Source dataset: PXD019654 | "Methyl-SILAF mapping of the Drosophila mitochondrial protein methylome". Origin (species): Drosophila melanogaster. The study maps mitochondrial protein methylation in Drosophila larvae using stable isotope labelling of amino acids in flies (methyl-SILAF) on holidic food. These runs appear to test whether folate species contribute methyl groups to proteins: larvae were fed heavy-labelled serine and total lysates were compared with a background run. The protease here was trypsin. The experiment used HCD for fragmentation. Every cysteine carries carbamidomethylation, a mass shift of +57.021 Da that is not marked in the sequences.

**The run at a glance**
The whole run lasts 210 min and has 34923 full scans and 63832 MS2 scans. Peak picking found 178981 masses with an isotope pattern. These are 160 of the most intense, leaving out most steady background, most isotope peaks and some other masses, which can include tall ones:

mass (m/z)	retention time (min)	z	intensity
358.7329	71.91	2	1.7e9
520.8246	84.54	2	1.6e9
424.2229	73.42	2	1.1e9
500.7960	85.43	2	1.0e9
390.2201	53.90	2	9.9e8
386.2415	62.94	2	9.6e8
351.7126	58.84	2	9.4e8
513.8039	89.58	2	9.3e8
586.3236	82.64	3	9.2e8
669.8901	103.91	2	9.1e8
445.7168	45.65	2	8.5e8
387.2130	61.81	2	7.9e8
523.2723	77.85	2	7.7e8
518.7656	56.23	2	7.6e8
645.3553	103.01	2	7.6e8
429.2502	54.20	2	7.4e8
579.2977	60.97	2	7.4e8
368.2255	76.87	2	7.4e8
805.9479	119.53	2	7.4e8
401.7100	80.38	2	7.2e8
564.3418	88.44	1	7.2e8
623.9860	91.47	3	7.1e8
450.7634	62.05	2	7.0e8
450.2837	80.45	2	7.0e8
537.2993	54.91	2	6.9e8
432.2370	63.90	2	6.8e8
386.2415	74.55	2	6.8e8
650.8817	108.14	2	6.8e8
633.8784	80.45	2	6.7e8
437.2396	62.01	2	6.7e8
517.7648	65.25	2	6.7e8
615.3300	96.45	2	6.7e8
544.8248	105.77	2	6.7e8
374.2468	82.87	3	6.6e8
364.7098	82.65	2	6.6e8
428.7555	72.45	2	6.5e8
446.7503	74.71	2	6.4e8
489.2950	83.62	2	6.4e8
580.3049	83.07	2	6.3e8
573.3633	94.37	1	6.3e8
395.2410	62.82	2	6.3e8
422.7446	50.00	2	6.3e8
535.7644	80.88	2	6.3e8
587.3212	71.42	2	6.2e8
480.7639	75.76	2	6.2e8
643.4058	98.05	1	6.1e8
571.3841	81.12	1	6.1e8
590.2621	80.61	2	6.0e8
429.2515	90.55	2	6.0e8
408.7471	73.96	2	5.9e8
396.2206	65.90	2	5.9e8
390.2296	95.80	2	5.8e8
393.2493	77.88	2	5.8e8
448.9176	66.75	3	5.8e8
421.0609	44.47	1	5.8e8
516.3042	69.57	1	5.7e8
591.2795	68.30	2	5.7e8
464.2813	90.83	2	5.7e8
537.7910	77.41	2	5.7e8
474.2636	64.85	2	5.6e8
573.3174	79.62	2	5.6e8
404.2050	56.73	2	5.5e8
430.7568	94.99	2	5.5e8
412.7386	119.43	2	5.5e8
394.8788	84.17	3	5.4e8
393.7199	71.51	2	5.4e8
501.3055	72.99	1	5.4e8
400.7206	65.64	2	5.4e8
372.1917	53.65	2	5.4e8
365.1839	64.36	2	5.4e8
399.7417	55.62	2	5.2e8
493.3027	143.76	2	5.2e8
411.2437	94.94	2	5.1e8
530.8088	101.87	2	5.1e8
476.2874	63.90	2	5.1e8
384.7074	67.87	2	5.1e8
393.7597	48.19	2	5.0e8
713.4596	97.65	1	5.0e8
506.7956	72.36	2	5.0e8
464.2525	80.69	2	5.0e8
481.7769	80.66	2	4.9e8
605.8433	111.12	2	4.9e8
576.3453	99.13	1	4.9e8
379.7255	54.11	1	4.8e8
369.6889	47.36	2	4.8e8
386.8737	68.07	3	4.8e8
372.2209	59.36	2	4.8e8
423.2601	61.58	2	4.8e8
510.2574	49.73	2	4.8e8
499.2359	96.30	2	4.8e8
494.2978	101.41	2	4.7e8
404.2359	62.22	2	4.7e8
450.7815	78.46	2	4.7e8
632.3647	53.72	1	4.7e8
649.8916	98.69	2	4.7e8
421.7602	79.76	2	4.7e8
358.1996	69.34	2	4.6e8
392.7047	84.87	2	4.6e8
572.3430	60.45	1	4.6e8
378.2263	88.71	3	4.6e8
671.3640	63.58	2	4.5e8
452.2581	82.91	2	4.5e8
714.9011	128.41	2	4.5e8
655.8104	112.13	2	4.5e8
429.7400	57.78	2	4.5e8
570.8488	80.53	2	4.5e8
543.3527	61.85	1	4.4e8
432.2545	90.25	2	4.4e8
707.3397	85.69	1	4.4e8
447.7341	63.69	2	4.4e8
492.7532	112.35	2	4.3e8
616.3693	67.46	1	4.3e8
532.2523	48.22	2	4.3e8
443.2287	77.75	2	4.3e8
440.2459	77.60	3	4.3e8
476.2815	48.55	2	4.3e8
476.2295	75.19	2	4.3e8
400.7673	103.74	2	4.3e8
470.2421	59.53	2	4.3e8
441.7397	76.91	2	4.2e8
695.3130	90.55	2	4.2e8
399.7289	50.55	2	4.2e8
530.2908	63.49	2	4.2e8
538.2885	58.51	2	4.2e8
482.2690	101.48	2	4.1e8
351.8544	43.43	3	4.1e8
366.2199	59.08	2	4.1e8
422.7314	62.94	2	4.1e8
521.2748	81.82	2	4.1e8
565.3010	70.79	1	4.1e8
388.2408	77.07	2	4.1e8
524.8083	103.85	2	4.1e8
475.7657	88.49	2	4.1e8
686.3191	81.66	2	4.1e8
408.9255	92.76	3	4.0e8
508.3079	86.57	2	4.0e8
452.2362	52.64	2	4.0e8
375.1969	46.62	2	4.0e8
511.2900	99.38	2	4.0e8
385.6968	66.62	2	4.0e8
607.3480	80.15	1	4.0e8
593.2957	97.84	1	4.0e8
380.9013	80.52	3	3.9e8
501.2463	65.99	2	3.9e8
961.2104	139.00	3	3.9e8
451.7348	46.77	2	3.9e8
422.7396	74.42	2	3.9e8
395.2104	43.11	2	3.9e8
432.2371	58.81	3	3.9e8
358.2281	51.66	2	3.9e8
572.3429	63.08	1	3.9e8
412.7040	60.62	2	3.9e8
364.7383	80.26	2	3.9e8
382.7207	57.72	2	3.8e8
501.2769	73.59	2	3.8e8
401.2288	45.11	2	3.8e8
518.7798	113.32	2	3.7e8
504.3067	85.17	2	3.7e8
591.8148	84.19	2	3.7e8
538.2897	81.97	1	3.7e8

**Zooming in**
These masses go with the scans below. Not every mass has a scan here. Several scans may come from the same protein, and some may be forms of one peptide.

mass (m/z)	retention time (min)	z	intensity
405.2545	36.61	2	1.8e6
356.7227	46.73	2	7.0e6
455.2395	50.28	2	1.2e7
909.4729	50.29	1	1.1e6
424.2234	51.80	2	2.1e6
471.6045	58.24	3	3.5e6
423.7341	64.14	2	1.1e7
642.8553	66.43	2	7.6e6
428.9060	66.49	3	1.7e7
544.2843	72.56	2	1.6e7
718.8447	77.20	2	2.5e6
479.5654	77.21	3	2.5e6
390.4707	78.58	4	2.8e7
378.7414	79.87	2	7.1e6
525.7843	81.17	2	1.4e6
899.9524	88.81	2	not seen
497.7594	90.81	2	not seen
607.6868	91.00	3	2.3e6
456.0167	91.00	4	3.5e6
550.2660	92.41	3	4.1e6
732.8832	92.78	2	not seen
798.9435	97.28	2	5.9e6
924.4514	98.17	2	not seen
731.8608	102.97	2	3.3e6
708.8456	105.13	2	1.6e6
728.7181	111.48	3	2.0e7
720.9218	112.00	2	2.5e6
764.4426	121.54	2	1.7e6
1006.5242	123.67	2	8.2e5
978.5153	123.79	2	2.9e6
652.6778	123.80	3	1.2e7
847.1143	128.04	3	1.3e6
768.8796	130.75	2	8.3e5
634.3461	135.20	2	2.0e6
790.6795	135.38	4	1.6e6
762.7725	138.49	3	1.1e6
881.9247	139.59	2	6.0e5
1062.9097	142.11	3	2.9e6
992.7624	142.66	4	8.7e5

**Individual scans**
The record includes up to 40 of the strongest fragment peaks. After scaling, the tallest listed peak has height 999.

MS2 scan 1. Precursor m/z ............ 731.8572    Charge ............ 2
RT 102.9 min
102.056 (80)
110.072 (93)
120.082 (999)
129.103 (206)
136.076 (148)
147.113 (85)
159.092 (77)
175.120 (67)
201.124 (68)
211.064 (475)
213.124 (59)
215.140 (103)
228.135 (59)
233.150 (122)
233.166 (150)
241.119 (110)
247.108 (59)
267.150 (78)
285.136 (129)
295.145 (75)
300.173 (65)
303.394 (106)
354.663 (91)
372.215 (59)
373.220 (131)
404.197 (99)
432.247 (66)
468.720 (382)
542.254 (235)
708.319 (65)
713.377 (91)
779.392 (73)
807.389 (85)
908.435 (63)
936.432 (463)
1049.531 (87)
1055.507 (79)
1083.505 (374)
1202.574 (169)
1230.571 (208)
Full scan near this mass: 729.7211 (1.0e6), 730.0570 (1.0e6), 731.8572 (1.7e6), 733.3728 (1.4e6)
Annotation: 233.15 = y2; 708.32 = b6; 354.66 = b6++; 807.39 = b7; 404.20 = b7++; 936.43 = b8; 468.72 = b8++; 1083.51 = b9; 542.25 = b9++; 1230.57 = b10; 102.06 = y1-H2O; 215.14 = y2-H2O; 779.39 = a7; 908.44 = a8; 1055.51 = a9; 1202.57 = a10; 267.15 = internal FF-CO; 295.15 = internal FF; 110.07 = immonium H; 120.08 = immonium F
Top candidate: RGHENNVEFFLT
Confidence: leaning
From: Fatty acid synthase (FASN1, B7Z001), if the peptide is right

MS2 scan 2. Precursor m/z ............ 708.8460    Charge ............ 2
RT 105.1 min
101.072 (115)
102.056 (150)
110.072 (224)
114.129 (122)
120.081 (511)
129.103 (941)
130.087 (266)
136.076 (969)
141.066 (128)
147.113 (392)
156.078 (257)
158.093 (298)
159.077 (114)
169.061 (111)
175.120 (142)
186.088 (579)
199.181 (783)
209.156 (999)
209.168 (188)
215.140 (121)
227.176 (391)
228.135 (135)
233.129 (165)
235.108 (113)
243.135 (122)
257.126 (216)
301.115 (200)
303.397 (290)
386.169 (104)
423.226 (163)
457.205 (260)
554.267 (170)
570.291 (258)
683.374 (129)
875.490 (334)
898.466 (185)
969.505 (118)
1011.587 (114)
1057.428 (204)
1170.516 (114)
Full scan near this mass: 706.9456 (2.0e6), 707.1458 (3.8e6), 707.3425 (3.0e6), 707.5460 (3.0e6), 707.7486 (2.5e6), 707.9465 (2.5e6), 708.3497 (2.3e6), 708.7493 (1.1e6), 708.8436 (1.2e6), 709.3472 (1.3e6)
Annotation: 156.08 = y1; 257.13 = y2; 386.17 = y3; 457.21 = y4; 570.29 = y5; 683.37 = y6; 898.47 = y8; 969.51 = y9; 186.09 = b2; 301.12 = b3; 169.06 = b2-NH3; 158.09 = a2; 102.06 = immonium E; 110.07 = immonium H; 120.08 = immonium F
Top candidate: NADFANTIIAETH
Confidence: confident
From: Inorganic pyrophosphatase (Nurf-38, O77460)

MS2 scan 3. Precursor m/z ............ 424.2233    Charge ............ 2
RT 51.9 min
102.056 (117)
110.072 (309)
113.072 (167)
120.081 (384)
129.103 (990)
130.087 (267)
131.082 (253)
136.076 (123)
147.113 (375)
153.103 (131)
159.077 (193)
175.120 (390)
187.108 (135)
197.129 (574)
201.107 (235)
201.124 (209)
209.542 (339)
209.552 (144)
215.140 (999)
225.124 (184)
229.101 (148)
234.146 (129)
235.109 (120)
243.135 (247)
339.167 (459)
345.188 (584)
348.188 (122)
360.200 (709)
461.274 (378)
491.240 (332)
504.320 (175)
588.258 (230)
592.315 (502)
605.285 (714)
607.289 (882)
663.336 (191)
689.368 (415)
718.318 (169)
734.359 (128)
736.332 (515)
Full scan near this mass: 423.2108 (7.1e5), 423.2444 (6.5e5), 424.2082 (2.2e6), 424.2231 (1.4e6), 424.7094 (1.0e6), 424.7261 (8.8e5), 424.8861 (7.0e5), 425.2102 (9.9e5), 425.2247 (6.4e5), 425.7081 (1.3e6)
Annotation: 147.11 = y1; 234.15 = y2; 348.19 = y3; 461.27 = y4; 592.32 = y5; 689.37 = y6; 345.19 = y6++; 159.08 = b2; 129.10 = y1-H2O; 130.09 = y1-NH3; 131.08 = a2
Top candidate: GTPMLNSK
Confidence: confident
From: Fatty acid synthase (FASN1, B7Z001)

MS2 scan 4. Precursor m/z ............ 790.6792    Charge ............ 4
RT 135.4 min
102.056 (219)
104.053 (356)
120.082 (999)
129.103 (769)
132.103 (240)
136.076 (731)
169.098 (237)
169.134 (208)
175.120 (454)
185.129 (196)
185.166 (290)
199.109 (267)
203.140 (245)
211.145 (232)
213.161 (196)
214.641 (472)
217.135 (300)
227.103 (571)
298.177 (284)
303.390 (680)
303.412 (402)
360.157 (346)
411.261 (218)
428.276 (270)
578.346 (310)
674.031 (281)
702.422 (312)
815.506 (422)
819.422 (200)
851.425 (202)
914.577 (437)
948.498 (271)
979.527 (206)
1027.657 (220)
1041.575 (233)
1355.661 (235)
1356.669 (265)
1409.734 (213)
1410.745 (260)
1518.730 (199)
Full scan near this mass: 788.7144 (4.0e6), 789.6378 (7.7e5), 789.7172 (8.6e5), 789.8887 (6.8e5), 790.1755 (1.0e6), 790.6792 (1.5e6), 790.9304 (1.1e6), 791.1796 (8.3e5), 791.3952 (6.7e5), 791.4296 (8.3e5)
Annotation: 175.12 = y1; 851.43 = y7; 979.53 = y8; 1355.66 = y12; 1518.73 = y13; 702.42 = b6; 815.51 = b7; 914.58 = b8; 1027.66 = b9; 298.18 = internal PVT; 411.26 = internal LPVT; 102.06 = immonium E; 120.08 = immonium F; 136.08 = immonium Y; 1356.67 = y12 13C
Top candidate: YKLPVTIVIVNNNGIYGGFDKDTFEAIR at M+3
Confidence: leaning
Runners-up: YKLPVTIVIVNNN[Deamidated]GIYGGFDKDTFEAIR at M+2, doubtful
The extra dalton could be deamidation or an isotope peak.
From: 2-hydroxyacyl-CoA lyase (Hacl, Q7K3B7)

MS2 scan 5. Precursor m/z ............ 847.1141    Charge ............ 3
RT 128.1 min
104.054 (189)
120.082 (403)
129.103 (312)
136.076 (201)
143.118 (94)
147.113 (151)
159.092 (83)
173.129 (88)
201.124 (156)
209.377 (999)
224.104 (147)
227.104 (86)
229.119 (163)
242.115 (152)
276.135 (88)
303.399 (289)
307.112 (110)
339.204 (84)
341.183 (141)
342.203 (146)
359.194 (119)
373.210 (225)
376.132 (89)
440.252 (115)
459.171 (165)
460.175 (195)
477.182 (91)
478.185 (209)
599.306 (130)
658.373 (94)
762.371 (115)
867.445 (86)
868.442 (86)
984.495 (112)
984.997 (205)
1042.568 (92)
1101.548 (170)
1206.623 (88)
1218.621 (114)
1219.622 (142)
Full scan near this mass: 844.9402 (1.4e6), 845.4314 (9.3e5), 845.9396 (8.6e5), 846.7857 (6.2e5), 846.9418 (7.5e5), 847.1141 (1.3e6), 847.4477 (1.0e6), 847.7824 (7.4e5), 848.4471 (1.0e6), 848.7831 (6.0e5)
Annotation: 147.11 = y1; 373.21 = y3; 599.31 = y5; 762.37 = y6; 1101.55 = y9; 984.50 = y17++; 359.19 = b4; 129.10 = y1-H2O; 242.12 = b3-H2O; 341.18 = b4-H2O; 440.25 = b5-H2O; 339.20 = internal PALG; 136.08 = immonium Y; 985.00 = y17++ 13C
Top candidate: GTTVVIPALGIHYDPEIYPEPEK at M+1
Confidence: fairly confident
From: Probable cytochrome P450 6a23 (Cyp6a23, Q9V771)

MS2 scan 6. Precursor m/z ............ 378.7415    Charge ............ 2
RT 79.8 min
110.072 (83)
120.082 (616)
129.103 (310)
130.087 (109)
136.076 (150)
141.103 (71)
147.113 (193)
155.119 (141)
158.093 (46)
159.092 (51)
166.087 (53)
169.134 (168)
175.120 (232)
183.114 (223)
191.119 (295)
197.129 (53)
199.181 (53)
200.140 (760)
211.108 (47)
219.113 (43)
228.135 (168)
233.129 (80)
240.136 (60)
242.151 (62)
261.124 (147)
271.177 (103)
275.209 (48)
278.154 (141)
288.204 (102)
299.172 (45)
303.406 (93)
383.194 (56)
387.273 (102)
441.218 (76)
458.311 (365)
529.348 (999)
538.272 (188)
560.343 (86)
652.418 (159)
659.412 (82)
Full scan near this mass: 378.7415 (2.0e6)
Annotation: 175.12 = y1; 288.20 = y2; 387.27 = y3; 458.31 = y4; 529.35 = y5; 228.14 = b2; 299.17 = b3; 158.09 = y1-NH3; 211.11 = b2-NH3; 200.14 = a2; 271.18 = a3; 242.15 = internal AAV
Top candidate: NLAAVLR
Confidence: confident
From: Fatty acid synthase (FASN1, B7Z001)

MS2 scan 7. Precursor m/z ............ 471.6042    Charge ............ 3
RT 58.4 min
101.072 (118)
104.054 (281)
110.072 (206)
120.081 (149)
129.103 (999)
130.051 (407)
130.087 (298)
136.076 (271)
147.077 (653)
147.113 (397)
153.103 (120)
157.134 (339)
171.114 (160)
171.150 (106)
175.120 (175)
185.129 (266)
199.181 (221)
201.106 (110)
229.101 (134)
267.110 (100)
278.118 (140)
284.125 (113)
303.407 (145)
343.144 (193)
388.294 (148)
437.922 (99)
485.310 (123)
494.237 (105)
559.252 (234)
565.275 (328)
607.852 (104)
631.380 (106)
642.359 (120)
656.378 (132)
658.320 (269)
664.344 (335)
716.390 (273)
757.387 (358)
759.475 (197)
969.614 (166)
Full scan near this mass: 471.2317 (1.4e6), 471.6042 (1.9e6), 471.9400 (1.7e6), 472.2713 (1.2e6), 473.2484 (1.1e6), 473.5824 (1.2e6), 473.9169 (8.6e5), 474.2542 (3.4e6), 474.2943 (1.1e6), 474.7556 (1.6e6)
Annotation: 147.11 = y1; 388.29 = y3; 631.38 = y5; 759.48 = y6; 969.61 = y8; 485.31 = y8++; 607.85 = y10++; 656.38 = y11++; 437.92 = y11+++; 129.10 = y1-H2O; 130.09 = y1-NH3; 171.11 = a2; 343.14 = internal PMN; 101.07 = immonium Q; 104.05 = immonium M
Top candidate: TPMNPIKQDIKK
Confidence: confident
From: Inorganic pyrophosphatase (Nurf-38, O77460)

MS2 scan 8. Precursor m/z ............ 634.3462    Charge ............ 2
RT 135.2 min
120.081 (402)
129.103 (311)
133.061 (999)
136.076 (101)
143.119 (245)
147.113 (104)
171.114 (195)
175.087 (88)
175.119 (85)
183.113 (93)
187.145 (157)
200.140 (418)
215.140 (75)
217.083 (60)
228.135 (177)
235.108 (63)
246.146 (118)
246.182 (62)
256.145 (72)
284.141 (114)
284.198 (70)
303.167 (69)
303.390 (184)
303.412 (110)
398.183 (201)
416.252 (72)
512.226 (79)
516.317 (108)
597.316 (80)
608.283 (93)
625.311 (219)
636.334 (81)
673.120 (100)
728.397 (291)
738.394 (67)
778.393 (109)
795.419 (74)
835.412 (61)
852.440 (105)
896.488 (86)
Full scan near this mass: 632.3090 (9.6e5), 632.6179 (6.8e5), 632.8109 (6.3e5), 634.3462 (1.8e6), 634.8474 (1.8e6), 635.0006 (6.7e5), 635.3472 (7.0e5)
Annotation: 133.06 = y1; 246.15 = y2; 303.17 = y3; 416.25 = y4; 228.14 = b2; 625.31 = b5; 852.44 = b8; 608.28 = b5-NH3; 835.41 = b8-NH3; 200.14 = a2; 597.32 = a5; 284.20 = internal GII; 398.18 = internal PWN; 512.23 = internal PWNGG
Top candidate: NLPWNGGIIGLN
Confidence: confident
From: Fatty acid synthase (FASN1, B7Z001)

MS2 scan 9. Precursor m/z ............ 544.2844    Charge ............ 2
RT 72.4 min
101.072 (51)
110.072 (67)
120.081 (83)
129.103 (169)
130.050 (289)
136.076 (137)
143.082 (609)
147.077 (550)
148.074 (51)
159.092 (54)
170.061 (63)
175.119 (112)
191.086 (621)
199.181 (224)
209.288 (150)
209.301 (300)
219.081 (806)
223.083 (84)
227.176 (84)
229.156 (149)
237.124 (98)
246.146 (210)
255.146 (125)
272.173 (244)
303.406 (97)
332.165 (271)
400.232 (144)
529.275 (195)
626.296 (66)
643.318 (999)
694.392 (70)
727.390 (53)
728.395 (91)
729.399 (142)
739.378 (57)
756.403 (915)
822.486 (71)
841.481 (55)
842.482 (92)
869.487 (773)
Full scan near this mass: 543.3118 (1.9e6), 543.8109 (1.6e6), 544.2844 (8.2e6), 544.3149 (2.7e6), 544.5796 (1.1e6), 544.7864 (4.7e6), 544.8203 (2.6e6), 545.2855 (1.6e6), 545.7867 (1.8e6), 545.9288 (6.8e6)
Annotation: 175.12 = y1; 272.17 = y2; 400.23 = y3; 529.28 = y4; 643.32 = y5; 756.40 = y6; 869.49 = y7; 219.08 = b2; 332.17 = b3; 255.15 = y2-NH3; 626.30 = y5-NH3; 739.38 = y6-NH3; 191.09 = a2; 199.18 = internal LL-CO; 227.18 = internal LL; 101.07 = immonium Q
Top candidate: SMLLNEQPR
Confidence: confident
From: 2-hydroxyacyl-CoA lyase (Hacl, Q7K3B7)

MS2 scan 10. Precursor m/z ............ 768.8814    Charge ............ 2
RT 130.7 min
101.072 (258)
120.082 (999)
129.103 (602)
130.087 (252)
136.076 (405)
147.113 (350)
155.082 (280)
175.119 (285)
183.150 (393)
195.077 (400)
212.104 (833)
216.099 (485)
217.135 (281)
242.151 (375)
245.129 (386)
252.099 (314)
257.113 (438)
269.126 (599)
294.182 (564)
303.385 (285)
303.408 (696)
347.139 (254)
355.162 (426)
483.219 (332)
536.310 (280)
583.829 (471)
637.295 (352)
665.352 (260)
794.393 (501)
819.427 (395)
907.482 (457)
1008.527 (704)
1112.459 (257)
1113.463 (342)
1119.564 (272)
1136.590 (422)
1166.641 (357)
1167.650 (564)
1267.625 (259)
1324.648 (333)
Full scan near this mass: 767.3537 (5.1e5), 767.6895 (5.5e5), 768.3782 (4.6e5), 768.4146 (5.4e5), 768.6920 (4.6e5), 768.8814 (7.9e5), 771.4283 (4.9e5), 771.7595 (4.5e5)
Annotation: 147.11 = y1; 294.18 = y2; 536.31 = y4; 665.35 = y5; 794.39 = y6; 907.48 = y7; 1008.53 = y8; 1136.59 = y9; 1267.63 = y10; 1324.65 = y11; 212.10 = b2; 269.13 = b3; 129.10 = y1-H2O; 130.09 = y1-NH3; 1119.56 = y9-NH3; 195.08 = b2-NH3; 252.10 = b3-NH3; 1112.46 = b10-NH3; 155.08 = internal PG; 101.07 = immonium Q; 120.08 = immonium F; 1113.46 = b10-NH3 13C
Top candidate: NPGMQTIEEELFK at M+1
Confidence: confident
From: Pseudouridylate synthase 1 homolog (CG4159-RB, H1UUC7)

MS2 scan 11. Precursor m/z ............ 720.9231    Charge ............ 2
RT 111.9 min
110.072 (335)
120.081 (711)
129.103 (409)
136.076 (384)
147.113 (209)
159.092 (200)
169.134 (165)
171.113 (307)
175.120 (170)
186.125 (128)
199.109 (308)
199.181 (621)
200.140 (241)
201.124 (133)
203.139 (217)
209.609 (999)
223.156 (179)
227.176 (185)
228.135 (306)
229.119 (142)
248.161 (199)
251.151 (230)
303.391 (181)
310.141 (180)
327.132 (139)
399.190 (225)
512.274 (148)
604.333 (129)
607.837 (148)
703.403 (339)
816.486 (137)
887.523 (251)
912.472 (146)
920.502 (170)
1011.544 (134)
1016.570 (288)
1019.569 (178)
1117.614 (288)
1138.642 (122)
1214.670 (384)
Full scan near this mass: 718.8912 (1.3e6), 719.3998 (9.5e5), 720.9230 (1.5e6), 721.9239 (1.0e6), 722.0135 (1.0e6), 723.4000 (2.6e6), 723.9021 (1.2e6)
Annotation: 147.11 = y1; 248.16 = y2; 604.33 = y5; 703.40 = y6; 816.49 = y7; 887.52 = y8; 1016.57 = y9; 1117.61 = y10; 1214.67 = y11; 607.84 = y11++; 227.18 = b2; 129.10 = y1-H2O; 199.18 = a2; 399.19 = internal PTEA; 512.27 = internal PTEAI
Top candidate: LIPTEAIVQLDTK
Confidence: confident
From: Fatty acid synthase (FASN1, B7Z001)

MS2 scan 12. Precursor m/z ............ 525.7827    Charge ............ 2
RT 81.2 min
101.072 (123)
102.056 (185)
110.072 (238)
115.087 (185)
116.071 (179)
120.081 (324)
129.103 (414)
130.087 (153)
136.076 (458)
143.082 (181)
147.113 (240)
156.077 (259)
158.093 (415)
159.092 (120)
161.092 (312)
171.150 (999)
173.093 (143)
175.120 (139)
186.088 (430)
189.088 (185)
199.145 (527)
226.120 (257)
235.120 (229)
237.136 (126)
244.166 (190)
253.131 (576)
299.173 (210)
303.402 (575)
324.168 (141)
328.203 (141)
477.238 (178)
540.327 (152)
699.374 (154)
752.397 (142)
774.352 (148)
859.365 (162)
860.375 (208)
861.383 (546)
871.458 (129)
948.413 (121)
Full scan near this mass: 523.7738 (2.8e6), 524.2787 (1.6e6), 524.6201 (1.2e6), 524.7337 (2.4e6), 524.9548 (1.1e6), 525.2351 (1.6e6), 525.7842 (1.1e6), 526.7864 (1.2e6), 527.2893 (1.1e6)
Annotation: 156.08 = y1; 253.13 = y2; 324.17 = y3; 752.40 = y7; 186.09 = b2; 299.17 = b3; 235.12 = y2-H2O; 158.09 = a2; 102.06 = immonium E; 110.07 = immonium H
Top candidate: NAISVEIAPH
Confidence: confident
From: Fatty acid synthase (FASN1, B7Z001)

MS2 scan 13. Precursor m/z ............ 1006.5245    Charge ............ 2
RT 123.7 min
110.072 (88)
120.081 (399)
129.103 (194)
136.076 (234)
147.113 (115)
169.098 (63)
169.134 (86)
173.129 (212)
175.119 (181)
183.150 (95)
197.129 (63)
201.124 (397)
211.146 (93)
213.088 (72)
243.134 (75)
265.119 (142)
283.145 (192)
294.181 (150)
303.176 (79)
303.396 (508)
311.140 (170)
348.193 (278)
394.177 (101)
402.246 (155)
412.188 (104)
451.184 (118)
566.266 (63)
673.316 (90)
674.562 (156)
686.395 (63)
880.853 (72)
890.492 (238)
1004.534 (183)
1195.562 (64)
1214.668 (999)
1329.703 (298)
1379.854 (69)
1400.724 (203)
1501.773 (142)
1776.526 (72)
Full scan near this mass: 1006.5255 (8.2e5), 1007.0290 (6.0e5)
Annotation: 175.12 = y1; 303.18 = y2; 402.25 = y3; 686.40 = y6; 890.49 = y8; 1004.53 = y9; 1214.67 = y11; 1329.70 = y12; 1400.72 = y13; 1501.77 = y14; 201.12 = b2; 348.19 = b3; 173.13 = a2; 183.15 = internal PI-CO; 211.15 = internal PI; 213.09 = internal DP; 265.12 = internal YT; 283.15 = internal FY-CO; 311.14 = internal FY; 394.18 = internal FYT-H2O; 412.19 = internal FYT; 451.18 = internal YTAD; 120.08 = immonium F; 136.08 = immonium Y
Top candidate: TVFYTADPINGFNAVVQR
Confidence: confident
From: IP04416p (CG15007, Q4V4U0)

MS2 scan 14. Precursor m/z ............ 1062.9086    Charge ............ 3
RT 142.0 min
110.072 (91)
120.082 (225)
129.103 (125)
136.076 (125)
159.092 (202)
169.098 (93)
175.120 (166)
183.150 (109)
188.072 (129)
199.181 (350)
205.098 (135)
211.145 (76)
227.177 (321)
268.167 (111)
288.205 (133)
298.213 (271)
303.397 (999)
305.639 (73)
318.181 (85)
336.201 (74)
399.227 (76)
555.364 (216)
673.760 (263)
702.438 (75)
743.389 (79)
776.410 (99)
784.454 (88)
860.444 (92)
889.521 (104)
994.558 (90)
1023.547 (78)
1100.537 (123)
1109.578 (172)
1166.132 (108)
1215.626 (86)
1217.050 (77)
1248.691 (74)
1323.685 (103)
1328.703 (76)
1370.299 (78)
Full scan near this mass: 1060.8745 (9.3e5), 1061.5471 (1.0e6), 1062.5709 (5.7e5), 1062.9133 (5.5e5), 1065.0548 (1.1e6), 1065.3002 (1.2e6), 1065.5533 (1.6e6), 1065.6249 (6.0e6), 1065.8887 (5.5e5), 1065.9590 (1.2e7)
Annotation: 175.12 = y1; 288.21 = y2; 555.36 = y5; 702.44 = y6; 1166.13 = y21++; 227.18 = b2; 298.21 = b3; 199.18 = a2; 268.17 = internal PGL; 399.23 = internal AIDV; 120.08 = immonium F; 136.08 = immonium Y
Top candidate: IIAIDVNDPLASKVNDIADVDQYFPGLLR at M+2
Confidence: fairly confident
From: Inorganic pyrophosphatase (Nurf-38, O77460)

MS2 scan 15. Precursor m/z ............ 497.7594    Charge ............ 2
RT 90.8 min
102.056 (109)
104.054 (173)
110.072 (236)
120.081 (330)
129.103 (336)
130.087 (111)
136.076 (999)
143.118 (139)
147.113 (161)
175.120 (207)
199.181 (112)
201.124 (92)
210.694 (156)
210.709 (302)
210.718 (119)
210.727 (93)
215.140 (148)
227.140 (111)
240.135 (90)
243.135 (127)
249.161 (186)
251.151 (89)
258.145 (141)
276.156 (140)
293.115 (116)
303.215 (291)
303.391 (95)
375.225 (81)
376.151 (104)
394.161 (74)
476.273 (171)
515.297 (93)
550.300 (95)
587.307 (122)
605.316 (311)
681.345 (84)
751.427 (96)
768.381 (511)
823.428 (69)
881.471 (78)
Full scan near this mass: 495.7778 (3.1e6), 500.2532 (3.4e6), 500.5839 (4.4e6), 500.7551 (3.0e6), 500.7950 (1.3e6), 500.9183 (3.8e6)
Annotation: 147.11 = y1; 276.16 = y2; 375.23 = y3; 476.27 = y4; 605.32 = y5; 768.38 = y6; 881.47 = y7; 227.14 = b2; 129.10 = y1-H2O; 130.09 = y1-NH3; 258.15 = y2-H2O; 587.31 = y5-H2O; 201.12 = internal TV; 293.12 = internal YE; 376.15 = internal YET-H2O; 394.16 = internal YET; 102.06 = immonium E; 136.08 = immonium Y
Top candidate: [Acetyl]-ALYETVEK
Confidence: confident
From: Inorganic pyrophosphatase (Nurf-38, O77460)

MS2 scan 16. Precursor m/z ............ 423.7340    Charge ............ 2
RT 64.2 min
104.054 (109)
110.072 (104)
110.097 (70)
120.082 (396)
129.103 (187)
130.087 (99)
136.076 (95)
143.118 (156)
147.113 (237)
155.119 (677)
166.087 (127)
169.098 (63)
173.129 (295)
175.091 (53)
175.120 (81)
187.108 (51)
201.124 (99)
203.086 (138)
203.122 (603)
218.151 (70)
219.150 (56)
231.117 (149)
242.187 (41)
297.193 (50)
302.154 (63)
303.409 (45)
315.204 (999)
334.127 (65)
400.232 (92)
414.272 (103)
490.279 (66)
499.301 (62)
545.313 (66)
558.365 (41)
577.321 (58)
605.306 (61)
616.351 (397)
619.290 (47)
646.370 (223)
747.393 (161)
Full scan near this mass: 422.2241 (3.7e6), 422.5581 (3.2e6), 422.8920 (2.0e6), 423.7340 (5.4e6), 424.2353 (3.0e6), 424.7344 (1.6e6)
Annotation: 147.11 = y1; 218.15 = y2; 315.20 = y3; 414.27 = y4; 545.31 = y5; 616.35 = y6; 747.39 = y7; 231.12 = b2; 302.15 = b3; 129.10 = y1-H2O; 130.09 = y1-NH3; 201.12 = y2-NH3; 297.19 = y3-H2O; 203.12 = a2; 169.10 = internal PA; 175.09 = internal MA-CO; 203.09 = internal MA; 334.13 = internal MAM; 104.05 = immonium M
Top candidate: VMAMVPAK
Confidence: confident
From: Fatty acid synthase (FASN1, B7Z001)

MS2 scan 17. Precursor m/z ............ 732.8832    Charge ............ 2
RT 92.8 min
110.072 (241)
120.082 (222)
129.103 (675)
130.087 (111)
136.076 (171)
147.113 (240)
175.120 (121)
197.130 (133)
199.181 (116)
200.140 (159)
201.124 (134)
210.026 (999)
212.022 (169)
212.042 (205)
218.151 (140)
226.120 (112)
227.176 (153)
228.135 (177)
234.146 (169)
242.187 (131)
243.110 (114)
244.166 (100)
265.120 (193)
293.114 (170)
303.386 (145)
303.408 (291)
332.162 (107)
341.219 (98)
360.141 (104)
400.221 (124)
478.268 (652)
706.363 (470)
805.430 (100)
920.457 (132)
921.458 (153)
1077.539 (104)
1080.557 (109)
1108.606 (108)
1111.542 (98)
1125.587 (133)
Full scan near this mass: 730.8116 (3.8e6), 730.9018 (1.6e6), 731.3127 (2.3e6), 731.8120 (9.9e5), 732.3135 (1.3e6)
Annotation: 147.11 = y1; 234.15 = y2; 1111.54 = y9; 129.10 = y1-H2O; 130.09 = y1-NH3; 120.08 = immonium F
Top candidate: KPQSFNWLTESK
Confidence: fairly confident
From: 2-hydroxyacyl-CoA lyase (Hacl, Q7K3B7)

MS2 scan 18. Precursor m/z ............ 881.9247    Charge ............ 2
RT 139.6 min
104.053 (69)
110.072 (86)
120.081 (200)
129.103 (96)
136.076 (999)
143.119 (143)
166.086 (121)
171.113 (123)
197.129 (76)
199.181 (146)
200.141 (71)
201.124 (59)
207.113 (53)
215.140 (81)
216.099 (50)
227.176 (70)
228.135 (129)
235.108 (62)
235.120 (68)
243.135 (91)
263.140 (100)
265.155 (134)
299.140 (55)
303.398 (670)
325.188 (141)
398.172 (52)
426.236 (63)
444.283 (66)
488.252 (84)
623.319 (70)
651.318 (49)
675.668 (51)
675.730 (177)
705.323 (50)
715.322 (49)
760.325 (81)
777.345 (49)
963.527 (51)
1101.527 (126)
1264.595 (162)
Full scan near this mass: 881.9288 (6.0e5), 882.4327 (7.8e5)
Annotation: 166.09 = y1; 265.16 = y2; 777.35 = b7; 1101.53 = b10; 1264.60 = b11; 760.33 = b7-NH3; 325.19 = internal PLN; 398.17 = internal YYA; 426.24 = internal TPLN; 488.25 = internal PLNY; 651.32 = internal PLNYY; 104.05 = immonium M; 120.08 = immonium F; 136.08 = immonium Y
Top candidate: MSLNTETPLNYYAVF
Confidence: fairly confident
From: 2-hydroxyacyl-CoA lyase (Hacl, Q7K3B7)

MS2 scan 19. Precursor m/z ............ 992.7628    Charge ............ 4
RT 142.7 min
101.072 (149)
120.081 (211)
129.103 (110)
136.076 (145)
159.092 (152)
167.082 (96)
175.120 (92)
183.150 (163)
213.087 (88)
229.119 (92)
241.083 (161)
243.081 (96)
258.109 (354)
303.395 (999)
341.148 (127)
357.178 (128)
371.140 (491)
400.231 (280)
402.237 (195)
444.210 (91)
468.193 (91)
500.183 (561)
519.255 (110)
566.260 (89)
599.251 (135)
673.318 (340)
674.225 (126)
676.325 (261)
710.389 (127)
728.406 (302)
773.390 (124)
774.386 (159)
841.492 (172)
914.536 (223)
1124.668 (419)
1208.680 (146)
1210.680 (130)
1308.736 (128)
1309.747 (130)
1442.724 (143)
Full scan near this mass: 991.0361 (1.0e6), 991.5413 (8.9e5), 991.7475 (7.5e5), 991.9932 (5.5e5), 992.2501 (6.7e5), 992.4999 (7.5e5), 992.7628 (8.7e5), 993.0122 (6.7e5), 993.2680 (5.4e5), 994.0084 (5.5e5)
Annotation: 175.12 = y1; 400.23 = y3; 728.41 = y7; 841.49 = y8; 1442.72 = y14; 519.26 = b5; 774.39 = b8; 710.39 = y7-H2O; 101.07 = a1; 357.18 = internal LEN; 120.08 = immonium F; 159.09 = immonium W
Top candidate: QVSGFPGTAIQWGAIGDTGLVLENLGDNDTVIGGTLPQR at M+1
Confidence: doubtful
Runners-up: QVSGFPGTAIQWGAIGDTGLVLEN[Deamidated]LGDNDTVIGGTLPQR, doubtful; QVSGFPGTAIQ[Deamidated]WGAIGDTGLVLENLGDNDTVIGGTLPQR, doubtful
The extra dalton could be deamidation or an isotope peak.
From: Fatty acid synthase (FASN1, B7Z001), if the peptide is right

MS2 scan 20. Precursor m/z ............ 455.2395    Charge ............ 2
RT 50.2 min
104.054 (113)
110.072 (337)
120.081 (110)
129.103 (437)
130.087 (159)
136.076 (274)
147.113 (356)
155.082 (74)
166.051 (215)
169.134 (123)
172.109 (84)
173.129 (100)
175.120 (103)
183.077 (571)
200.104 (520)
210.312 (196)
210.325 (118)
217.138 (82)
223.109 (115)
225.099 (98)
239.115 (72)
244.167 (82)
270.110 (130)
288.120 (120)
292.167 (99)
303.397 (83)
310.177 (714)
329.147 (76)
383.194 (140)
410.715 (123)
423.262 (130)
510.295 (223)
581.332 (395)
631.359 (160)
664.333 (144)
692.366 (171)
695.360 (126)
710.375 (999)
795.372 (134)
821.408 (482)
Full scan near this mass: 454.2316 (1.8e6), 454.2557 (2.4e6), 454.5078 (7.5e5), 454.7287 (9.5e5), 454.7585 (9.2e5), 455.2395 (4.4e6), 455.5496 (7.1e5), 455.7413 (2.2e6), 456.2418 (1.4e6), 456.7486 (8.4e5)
Annotation: 147.11 = y1; 310.18 = y2; 423.26 = y3; 510.30 = y4; 581.33 = y5; 710.38 = y6; 200.10 = b2; 329.15 = b3; 129.10 = y1-H2O; 130.09 = y1-NH3; 292.17 = y2-H2O; 692.37 = y6-H2O; 821.41 = y7-NH3; 410.72 = y7-H2O++; 183.08 = b2-NH3; 172.11 = a2; 270.11 = internal EAS-H2O; 288.12 = internal EAS; 136.08 = immonium Y
Top candidate: AQEASIYK
Confidence: confident
From: 2-hydroxyacyl-CoA lyase (Hacl, Q7K3B7)

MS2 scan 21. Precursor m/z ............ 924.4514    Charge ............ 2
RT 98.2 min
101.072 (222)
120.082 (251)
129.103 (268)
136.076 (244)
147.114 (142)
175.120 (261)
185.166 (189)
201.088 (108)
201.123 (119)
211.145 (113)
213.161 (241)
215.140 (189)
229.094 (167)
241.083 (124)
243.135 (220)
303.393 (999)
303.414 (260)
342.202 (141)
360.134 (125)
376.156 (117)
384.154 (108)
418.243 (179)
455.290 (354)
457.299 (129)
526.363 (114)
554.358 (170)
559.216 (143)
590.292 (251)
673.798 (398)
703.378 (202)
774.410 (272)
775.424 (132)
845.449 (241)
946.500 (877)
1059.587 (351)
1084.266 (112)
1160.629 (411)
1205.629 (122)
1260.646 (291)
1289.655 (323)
Annotation: 175.12 = y1; 418.24 = y4; 590.29 = y6; 703.38 = y7; 774.41 = y8; 845.45 = y9; 946.50 = y10; 1059.59 = y11; 1160.63 = y12; 559.22 = b5
Top candidate: SNNNEETITAALGDSGVR
Confidence: fairly confident
From: Fatty acid synthase (FASN1, B7Z001)

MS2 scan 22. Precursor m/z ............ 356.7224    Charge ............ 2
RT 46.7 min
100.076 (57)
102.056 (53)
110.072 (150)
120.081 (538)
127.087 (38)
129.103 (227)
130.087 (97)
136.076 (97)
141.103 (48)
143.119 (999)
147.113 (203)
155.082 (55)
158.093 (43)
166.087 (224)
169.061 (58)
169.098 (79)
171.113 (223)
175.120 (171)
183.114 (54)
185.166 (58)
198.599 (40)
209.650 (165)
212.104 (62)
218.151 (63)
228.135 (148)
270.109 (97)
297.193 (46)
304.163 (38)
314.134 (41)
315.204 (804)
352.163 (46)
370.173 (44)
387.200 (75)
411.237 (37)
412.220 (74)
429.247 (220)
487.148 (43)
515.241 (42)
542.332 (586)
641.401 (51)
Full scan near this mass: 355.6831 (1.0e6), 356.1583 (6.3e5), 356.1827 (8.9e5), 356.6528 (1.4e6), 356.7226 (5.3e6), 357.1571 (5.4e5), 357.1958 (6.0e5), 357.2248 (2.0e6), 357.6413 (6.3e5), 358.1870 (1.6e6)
Annotation: 147.11 = y1; 218.15 = y2; 315.20 = y3; 429.25 = y4; 542.33 = y5; 641.40 = y6; 171.11 = b2; 129.10 = y1-H2O; 130.09 = y1-NH3; 297.19 = y3-H2O; 411.24 = y4-H2O; 412.22 = y4-NH3; 143.12 = a2; 141.10 = internal PA-CO; 169.10 = internal PA; 212.10 = internal NP; 228.14 = internal IN
Top candidate: AVINPAK
Confidence: confident
From: Fatty acid synthase (FASN1, B7Z001)

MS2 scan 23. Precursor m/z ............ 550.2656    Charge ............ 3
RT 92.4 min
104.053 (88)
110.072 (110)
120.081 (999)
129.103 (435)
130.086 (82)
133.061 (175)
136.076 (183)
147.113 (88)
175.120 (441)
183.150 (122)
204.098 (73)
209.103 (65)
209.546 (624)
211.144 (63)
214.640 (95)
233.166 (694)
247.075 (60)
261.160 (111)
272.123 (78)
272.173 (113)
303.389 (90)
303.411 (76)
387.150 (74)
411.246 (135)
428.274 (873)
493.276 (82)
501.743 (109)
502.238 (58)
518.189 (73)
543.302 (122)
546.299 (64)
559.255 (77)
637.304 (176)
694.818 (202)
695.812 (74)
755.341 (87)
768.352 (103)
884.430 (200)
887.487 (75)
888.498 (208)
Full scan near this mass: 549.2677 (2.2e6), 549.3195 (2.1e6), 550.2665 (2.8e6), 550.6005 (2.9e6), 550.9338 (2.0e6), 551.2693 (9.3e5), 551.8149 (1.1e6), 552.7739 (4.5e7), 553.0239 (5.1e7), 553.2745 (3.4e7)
Annotation: 175.12 = y1; 428.27 = y3; 214.64 = y3++; 543.30 = y4; 501.74 = y8++; 559.26 = y9++; 637.30 = y11++; 694.82 = y12++; 768.35 = y13++; 261.16 = b2; 411.25 = y3-NH3; 755.34 = y6-NH3; 233.17 = a2; 247.08 = internal DM; 272.12 = internal DGV; 387.15 = internal DGVD; 104.05 = immonium M; 120.08 = immonium F
Top candidate: LFDGVDMVNDDPRR
Confidence: confident
From: Fatty acid synthase (FASN1, B7Z001)

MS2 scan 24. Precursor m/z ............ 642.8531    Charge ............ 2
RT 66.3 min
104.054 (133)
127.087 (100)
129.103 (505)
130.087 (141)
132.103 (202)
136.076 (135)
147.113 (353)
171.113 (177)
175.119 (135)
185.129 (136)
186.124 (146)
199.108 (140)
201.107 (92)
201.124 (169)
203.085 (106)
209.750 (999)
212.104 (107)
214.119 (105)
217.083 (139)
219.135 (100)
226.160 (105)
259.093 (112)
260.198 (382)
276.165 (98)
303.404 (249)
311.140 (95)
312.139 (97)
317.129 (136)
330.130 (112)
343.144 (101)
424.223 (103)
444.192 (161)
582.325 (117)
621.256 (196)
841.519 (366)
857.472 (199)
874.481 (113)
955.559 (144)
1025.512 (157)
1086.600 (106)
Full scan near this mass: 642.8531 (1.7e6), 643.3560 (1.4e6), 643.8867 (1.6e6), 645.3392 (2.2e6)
Against scan 7, the neutral mass is about 128.10 Da lighter. Recurring here: that scan's y1. Shifted by that mass: that scan's y3 to 260.20 (y2 here), y8 to 841.52 (y7 here).
Annotation: 147.11 = y1; 260.20 = y2; 841.52 = y7; 955.56 = y8; 1086.60 = y9; 199.11 = b2; 444.19 = b4; 1025.51 = b9; 129.10 = y1-H2O; 130.09 = y1-NH3; 312.14 = b3-H2O; 171.11 = a2; 343.14 = internal PMN; 582.33 = internal PIKQD; 104.05 = immonium M
Top candidate: TPMNPIKQDIK
Confidence: confident
From: Inorganic pyrophosphatase (Nurf-38, O77460)

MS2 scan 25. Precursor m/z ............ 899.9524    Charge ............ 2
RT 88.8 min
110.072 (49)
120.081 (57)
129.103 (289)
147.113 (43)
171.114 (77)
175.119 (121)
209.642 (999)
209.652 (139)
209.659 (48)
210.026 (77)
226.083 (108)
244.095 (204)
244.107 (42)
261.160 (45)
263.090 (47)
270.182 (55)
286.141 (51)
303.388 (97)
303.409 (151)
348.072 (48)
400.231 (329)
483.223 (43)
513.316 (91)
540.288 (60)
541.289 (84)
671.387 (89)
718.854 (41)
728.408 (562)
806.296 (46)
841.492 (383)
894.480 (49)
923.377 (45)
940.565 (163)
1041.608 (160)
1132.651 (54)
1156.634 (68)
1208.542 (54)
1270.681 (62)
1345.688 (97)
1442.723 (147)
Annotation: 175.12 = y1; 400.23 = y3; 513.32 = y4; 671.39 = y6; 728.41 = y7; 841.49 = y8; 940.57 = y9; 1041.61 = y10; 1156.63 = y11; 1270.68 = y12; 1442.72 = y14; 244.10 = b2; 226.08 = b2-H2O; 171.11 = internal LG; 270.18 = internal VIG; 286.14 = internal LGD
Top candidate: ENLGDNDTVIGGTLPQR
Confidence: confident
From: Fatty acid synthase (FASN1, B7Z001)

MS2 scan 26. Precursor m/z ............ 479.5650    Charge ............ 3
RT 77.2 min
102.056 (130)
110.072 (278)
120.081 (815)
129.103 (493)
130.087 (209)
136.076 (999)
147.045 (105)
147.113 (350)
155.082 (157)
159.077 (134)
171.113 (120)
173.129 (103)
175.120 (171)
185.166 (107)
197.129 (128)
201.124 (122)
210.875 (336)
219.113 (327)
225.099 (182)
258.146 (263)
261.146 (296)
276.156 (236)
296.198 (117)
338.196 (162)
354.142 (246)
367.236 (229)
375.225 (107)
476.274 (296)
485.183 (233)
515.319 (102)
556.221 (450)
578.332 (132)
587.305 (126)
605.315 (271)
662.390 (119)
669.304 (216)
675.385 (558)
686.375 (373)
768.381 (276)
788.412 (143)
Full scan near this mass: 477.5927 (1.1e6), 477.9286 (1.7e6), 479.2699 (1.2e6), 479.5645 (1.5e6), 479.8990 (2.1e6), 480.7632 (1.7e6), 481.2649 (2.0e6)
Compared with scan 15, this peptide measures about 442.17 Da heavier. Recurring here: scan 15's y1, y2, y3, y4, y5 and y6. Shifted by that mass: that scan's b2 to 669.30 (b6 here).
Annotation: 147.11 = y1; 276.16 = y2; 375.23 = y3; 476.27 = y4; 605.32 = y5; 768.38 = y6; 225.10 = b2; 354.14 = b3; 485.18 = b4; 556.22 = b5; 669.30 = b6; 129.10 = y1-H2O; 130.09 = y1-NH3; 258.15 = y2-H2O; 587.31 = y5-H2O; 173.13 = internal TV-CO; 201.12 = internal TV; 102.06 = immonium E; 110.07 = immonium H; 136.08 = immonium Y
Top candidate: SHEMALYETVEK
Confidence: confident
From: Inorganic pyrophosphatase (Nurf-38, O77460)

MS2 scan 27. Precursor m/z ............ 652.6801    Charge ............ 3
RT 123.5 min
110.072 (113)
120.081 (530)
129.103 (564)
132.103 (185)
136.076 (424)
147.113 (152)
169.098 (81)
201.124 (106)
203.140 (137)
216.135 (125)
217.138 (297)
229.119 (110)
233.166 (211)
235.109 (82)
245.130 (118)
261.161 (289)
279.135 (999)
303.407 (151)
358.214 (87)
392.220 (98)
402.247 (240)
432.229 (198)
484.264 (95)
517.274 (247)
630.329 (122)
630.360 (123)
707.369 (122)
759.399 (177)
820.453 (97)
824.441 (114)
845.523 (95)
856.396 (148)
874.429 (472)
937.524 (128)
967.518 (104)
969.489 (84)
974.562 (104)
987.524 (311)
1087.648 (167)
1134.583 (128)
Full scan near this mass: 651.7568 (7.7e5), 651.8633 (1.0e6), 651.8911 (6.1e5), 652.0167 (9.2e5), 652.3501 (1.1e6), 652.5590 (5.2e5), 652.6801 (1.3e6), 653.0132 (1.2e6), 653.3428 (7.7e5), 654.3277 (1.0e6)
Annotation: 147.11 = y1; 432.23 = y4; 630.33 = y6; 987.52 = y9; 856.40 = b7; 969.49 = b8; 129.10 = y1-H2O; 358.21 = internal LPF; 110.07 = immonium H; 120.08 = immonium F
Top candidate: HFIENTNLPFLPTPMGK
Confidence: fairly confident
From: 2-hydroxyacyl-CoA lyase (Hacl, Q7K3B7)

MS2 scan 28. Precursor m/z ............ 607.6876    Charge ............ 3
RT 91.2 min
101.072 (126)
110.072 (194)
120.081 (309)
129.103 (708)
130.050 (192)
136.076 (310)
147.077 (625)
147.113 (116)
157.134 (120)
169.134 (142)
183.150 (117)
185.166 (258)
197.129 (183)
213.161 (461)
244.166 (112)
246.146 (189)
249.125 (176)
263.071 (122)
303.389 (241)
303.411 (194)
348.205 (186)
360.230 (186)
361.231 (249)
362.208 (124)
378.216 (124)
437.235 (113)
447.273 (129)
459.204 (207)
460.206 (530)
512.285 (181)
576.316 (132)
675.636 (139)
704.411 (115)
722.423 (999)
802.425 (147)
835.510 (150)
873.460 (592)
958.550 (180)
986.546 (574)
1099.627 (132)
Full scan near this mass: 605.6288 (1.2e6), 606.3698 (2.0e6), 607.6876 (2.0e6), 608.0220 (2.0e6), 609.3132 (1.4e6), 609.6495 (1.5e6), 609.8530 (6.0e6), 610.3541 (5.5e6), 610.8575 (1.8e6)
Annotation: 147.11 = y1; 512.29 = y4; 722.42 = y6; 835.51 = y7; 802.43 = b8; 873.46 = b9; 437.24 = b9++; 986.55 = b10; 1099.63 = b11; 129.10 = y1-H2O; 704.41 = y6-H2O; 958.55 = a10; 348.21 = internal PLH; 447.27 = internal PLHV; 576.32 = internal PLHVE; 110.07 = immonium H; 136.08 = immonium Y
Top candidate: YAARPATAALIPLHVEK
Confidence: fairly confident
From: 2-hydroxyacyl-CoA lyase (Hacl, Q7K3B7)

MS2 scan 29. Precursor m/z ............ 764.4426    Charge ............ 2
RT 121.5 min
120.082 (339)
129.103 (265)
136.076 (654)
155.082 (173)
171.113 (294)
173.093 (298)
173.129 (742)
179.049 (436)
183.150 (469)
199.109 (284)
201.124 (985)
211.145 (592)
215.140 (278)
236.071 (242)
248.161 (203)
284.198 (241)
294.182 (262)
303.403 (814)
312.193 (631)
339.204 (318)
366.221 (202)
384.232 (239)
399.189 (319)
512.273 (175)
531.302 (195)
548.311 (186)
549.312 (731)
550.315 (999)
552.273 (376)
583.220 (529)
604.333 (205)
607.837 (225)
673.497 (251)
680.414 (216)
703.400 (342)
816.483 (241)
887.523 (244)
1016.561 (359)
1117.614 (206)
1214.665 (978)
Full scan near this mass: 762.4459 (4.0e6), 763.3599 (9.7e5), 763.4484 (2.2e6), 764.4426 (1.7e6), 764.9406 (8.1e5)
Against scan 11, this peptide measures about 87.04 Da heavier. Recurring here: that scan's y5, y6, y7, y8, y9, y10, y11 and y11++.
Annotation: 248.16 = y2; 604.33 = y5; 703.40 = y6; 816.48 = y7; 887.52 = y8; 1016.56 = y9; 1117.61 = y10; 1214.67 = y11; 607.84 = y11++; 201.12 = b2; 129.10 = y1-H2O; 173.13 = a2; 284.20 = internal AIV; 294.18 = internal IPT-H2O; 312.19 = internal IPT; 399.19 = internal PTEA; 512.27 = internal PTEAI
Top candidate: SLIPTEAIVQLDTK
Confidence: confident
From: Fatty acid synthase (FASN1, B7Z001)

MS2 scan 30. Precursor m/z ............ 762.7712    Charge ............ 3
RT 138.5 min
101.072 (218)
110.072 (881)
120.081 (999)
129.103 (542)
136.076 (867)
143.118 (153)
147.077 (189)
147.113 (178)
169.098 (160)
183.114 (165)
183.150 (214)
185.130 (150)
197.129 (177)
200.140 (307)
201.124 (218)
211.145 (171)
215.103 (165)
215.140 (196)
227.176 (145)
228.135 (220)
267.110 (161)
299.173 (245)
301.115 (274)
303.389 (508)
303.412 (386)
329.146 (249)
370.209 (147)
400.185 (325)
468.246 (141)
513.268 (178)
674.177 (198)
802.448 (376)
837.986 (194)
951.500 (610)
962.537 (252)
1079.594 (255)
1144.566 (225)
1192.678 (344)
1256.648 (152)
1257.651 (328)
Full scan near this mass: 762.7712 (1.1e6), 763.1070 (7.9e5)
Annotation: 147.11 = y1; 951.50 = y8; 1079.59 = y9; 1192.68 = y10; 837.99 = y16++; 215.10 = b2; 329.15 = b3; 400.19 = b4; 513.27 = b5; 129.10 = y1-H2O; 228.14 = internal VAG; 299.17 = internal NAL; 301.12 = internal DNA; 101.07 = immonium Q; 120.08 = immonium F
Top candidate: VDNALVAGAGLILKPTMSLQFK
Confidence: fairly confident
From: Fatty acid synthase (FASN1, B7Z001)

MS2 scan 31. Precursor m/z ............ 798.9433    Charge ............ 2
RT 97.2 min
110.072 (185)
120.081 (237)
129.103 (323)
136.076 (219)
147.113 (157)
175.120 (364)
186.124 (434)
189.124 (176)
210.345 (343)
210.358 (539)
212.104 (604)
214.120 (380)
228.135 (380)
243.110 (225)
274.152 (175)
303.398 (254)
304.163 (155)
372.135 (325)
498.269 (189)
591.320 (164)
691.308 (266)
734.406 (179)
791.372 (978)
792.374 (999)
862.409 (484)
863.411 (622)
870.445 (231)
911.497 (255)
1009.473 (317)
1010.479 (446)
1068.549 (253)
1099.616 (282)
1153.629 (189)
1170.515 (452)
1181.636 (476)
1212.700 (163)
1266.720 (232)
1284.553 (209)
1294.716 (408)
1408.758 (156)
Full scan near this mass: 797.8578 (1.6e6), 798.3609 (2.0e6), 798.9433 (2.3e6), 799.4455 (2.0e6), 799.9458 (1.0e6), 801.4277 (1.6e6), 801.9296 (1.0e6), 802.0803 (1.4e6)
Annotation: 189.12 = y2; 1099.62 = y10; 1212.70 = y11; 498.27 = b5; 870.45 = b8; 1068.55 = b10; 1181.64 = b11; 591.32 = b11++; 1294.72 = b12; 1408.76 = b13; 1266.72 = a12
Top candidate: AANQLTDRPTIINVA
Confidence: confident
From: 2-hydroxyacyl-CoA lyase (Hacl, Q7K3B7)

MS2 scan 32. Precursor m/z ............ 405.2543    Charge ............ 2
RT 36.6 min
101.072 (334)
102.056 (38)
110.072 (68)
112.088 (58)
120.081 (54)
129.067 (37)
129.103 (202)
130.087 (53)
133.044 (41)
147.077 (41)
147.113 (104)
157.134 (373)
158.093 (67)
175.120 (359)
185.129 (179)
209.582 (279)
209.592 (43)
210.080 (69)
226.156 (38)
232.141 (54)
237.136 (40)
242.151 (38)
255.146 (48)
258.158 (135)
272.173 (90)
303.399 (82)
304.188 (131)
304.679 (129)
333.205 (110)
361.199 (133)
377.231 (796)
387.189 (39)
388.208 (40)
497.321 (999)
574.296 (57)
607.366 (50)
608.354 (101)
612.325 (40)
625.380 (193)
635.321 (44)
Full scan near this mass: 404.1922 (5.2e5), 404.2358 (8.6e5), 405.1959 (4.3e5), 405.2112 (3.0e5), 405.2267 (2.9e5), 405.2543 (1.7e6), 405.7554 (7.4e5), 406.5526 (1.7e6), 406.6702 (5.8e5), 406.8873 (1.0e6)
Annotation: 175.12 = y1; 272.17 = y2; 497.32 = y4; 625.38 = y5; 185.13 = b2; 158.09 = y1-NH3; 255.15 = y2-NH3; 608.35 = y5-NH3; 304.68 = y5-NH3++; 157.13 = a2; 226.16 = internal PK; 242.15 = internal LQ; 101.07 = immonium Q; 112.09 = immonium R-NH3
Top candidate: ALQPKPR
Confidence: fairly confident
From: Fatty acid synthase (FASN1, B7Z001)

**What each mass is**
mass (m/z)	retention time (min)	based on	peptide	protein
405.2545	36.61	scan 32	ALQPKPR	FASN1
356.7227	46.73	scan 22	AVINPAK	FASN1
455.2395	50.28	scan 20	AQEASIYK	Hacl
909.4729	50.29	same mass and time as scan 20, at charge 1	AQEASIYK	Hacl
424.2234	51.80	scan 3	GTPMLNSK	FASN1
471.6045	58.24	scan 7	TPMNPIKQDIKK	Nurf-38
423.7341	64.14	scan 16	VMAMVPAK	FASN1
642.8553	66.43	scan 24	TPMNPIKQDIK	Nurf-38
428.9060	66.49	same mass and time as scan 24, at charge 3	TPMNPIKQDIK	Nurf-38
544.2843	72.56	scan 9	SMLLNEQPR	Hacl
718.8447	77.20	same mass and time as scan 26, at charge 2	SHEMALYETVEK	Nurf-38
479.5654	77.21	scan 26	SHEMALYETVEK	Nurf-38
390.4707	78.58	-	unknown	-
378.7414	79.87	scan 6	NLAAVLR	FASN1
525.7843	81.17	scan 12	NAISVEIAPH	FASN1
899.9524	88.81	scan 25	ENLGDNDTVIGGTLPQR	FASN1
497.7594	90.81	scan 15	[Acetyl]-ALYETVEK	Nurf-38
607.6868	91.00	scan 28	YAARPATAALIPLHVEK	Hacl
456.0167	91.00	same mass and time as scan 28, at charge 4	YAARPATAALIPLHVEK	Hacl
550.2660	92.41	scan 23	LFDGVDMVNDDPRR	FASN1
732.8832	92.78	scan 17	KPQSFNWLTESK	Hacl
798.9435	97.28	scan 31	AANQLTDRPTIINVA	Hacl
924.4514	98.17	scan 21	SNNNEETITAALGDSGVR	FASN1
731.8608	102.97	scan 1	RGHENNVEFFLT (uncertain)	FASN1, if the peptide is right
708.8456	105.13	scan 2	NADFANTIIAETH	Nurf-38
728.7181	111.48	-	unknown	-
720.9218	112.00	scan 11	LIPTEAIVQLDTK	FASN1
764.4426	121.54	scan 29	SLIPTEAIVQLDTK	FASN1
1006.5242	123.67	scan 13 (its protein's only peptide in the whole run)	TVFYTADPINGFNAVVQR	IP04416p (Q4V4U0) (rests on one peptide)
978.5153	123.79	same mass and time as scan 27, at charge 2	HFIENTNLPFLPTPMGK	Hacl
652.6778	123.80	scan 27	HFIENTNLPFLPTPMGK	Hacl
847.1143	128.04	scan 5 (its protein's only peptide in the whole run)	GTTVVIPALGIHYDPEIYPEPEK at M+1	Cyp6a23 (rests on one peptide)
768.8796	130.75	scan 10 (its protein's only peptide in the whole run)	NPGMQTIEEELFK at M+1	Pseudouridylate synthase 1 homolog (H1UUC7) (rests on one peptide)
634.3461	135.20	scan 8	NLPWNGGIIGLN	FASN1
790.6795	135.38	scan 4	YKLPVTIVIVNNNGIYGGFDKDTFEAIR at M+3 (uncertain)	Hacl
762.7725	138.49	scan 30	VDNALVAGAGLILKPTMSLQFK	FASN1
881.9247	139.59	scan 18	MSLNTETPLNYYAVF	Hacl
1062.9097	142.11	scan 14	IIAIDVNDPLASKVNDIADVDQYFPGLLR at M+2	Nurf-38
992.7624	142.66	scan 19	QVSGFPGTAIQWGAIGDTGLVLENLGDNDTVIGGTLPQR at M+1 (only a guess)	FASN1, if the peptide is right

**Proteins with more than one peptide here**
- Scans 2, 7, 14, 15, 24 and 26: 6 peptides of Inorganic pyrophosphatase (Nurf-38, O77460). These scans cover residues 46-57, 114-125, 206-234 and 262-274 of its 338 residues.
- Scans 3, 6, 8, 11, 12, 16, 21, 22, 23, 25, 29, 30 and 32: 13 peptides of Fatty acid synthase (FASN1, B7Z001). These scans cover residues 164-177, 320-341, 520-531, 895-904, 966-973, 1188-1194, 1331-1348, 1642-1649, 1894-1900, 1999-2005, 2100-2116 and 2264-2277 of its 2540 residues. Scans 1 and 19 may belong here too.
- Scans 4, 9, 17, 18, 20, 27, 28 and 31: 8 peptides of 2-hydroxyacyl-CoA lyase (Hacl, Q7K3B7). These scans cover residues 127-143, 169-176, 225-241, 357-371, 397-405, 461-488, 534-548 and 556-567 of its 568 residues.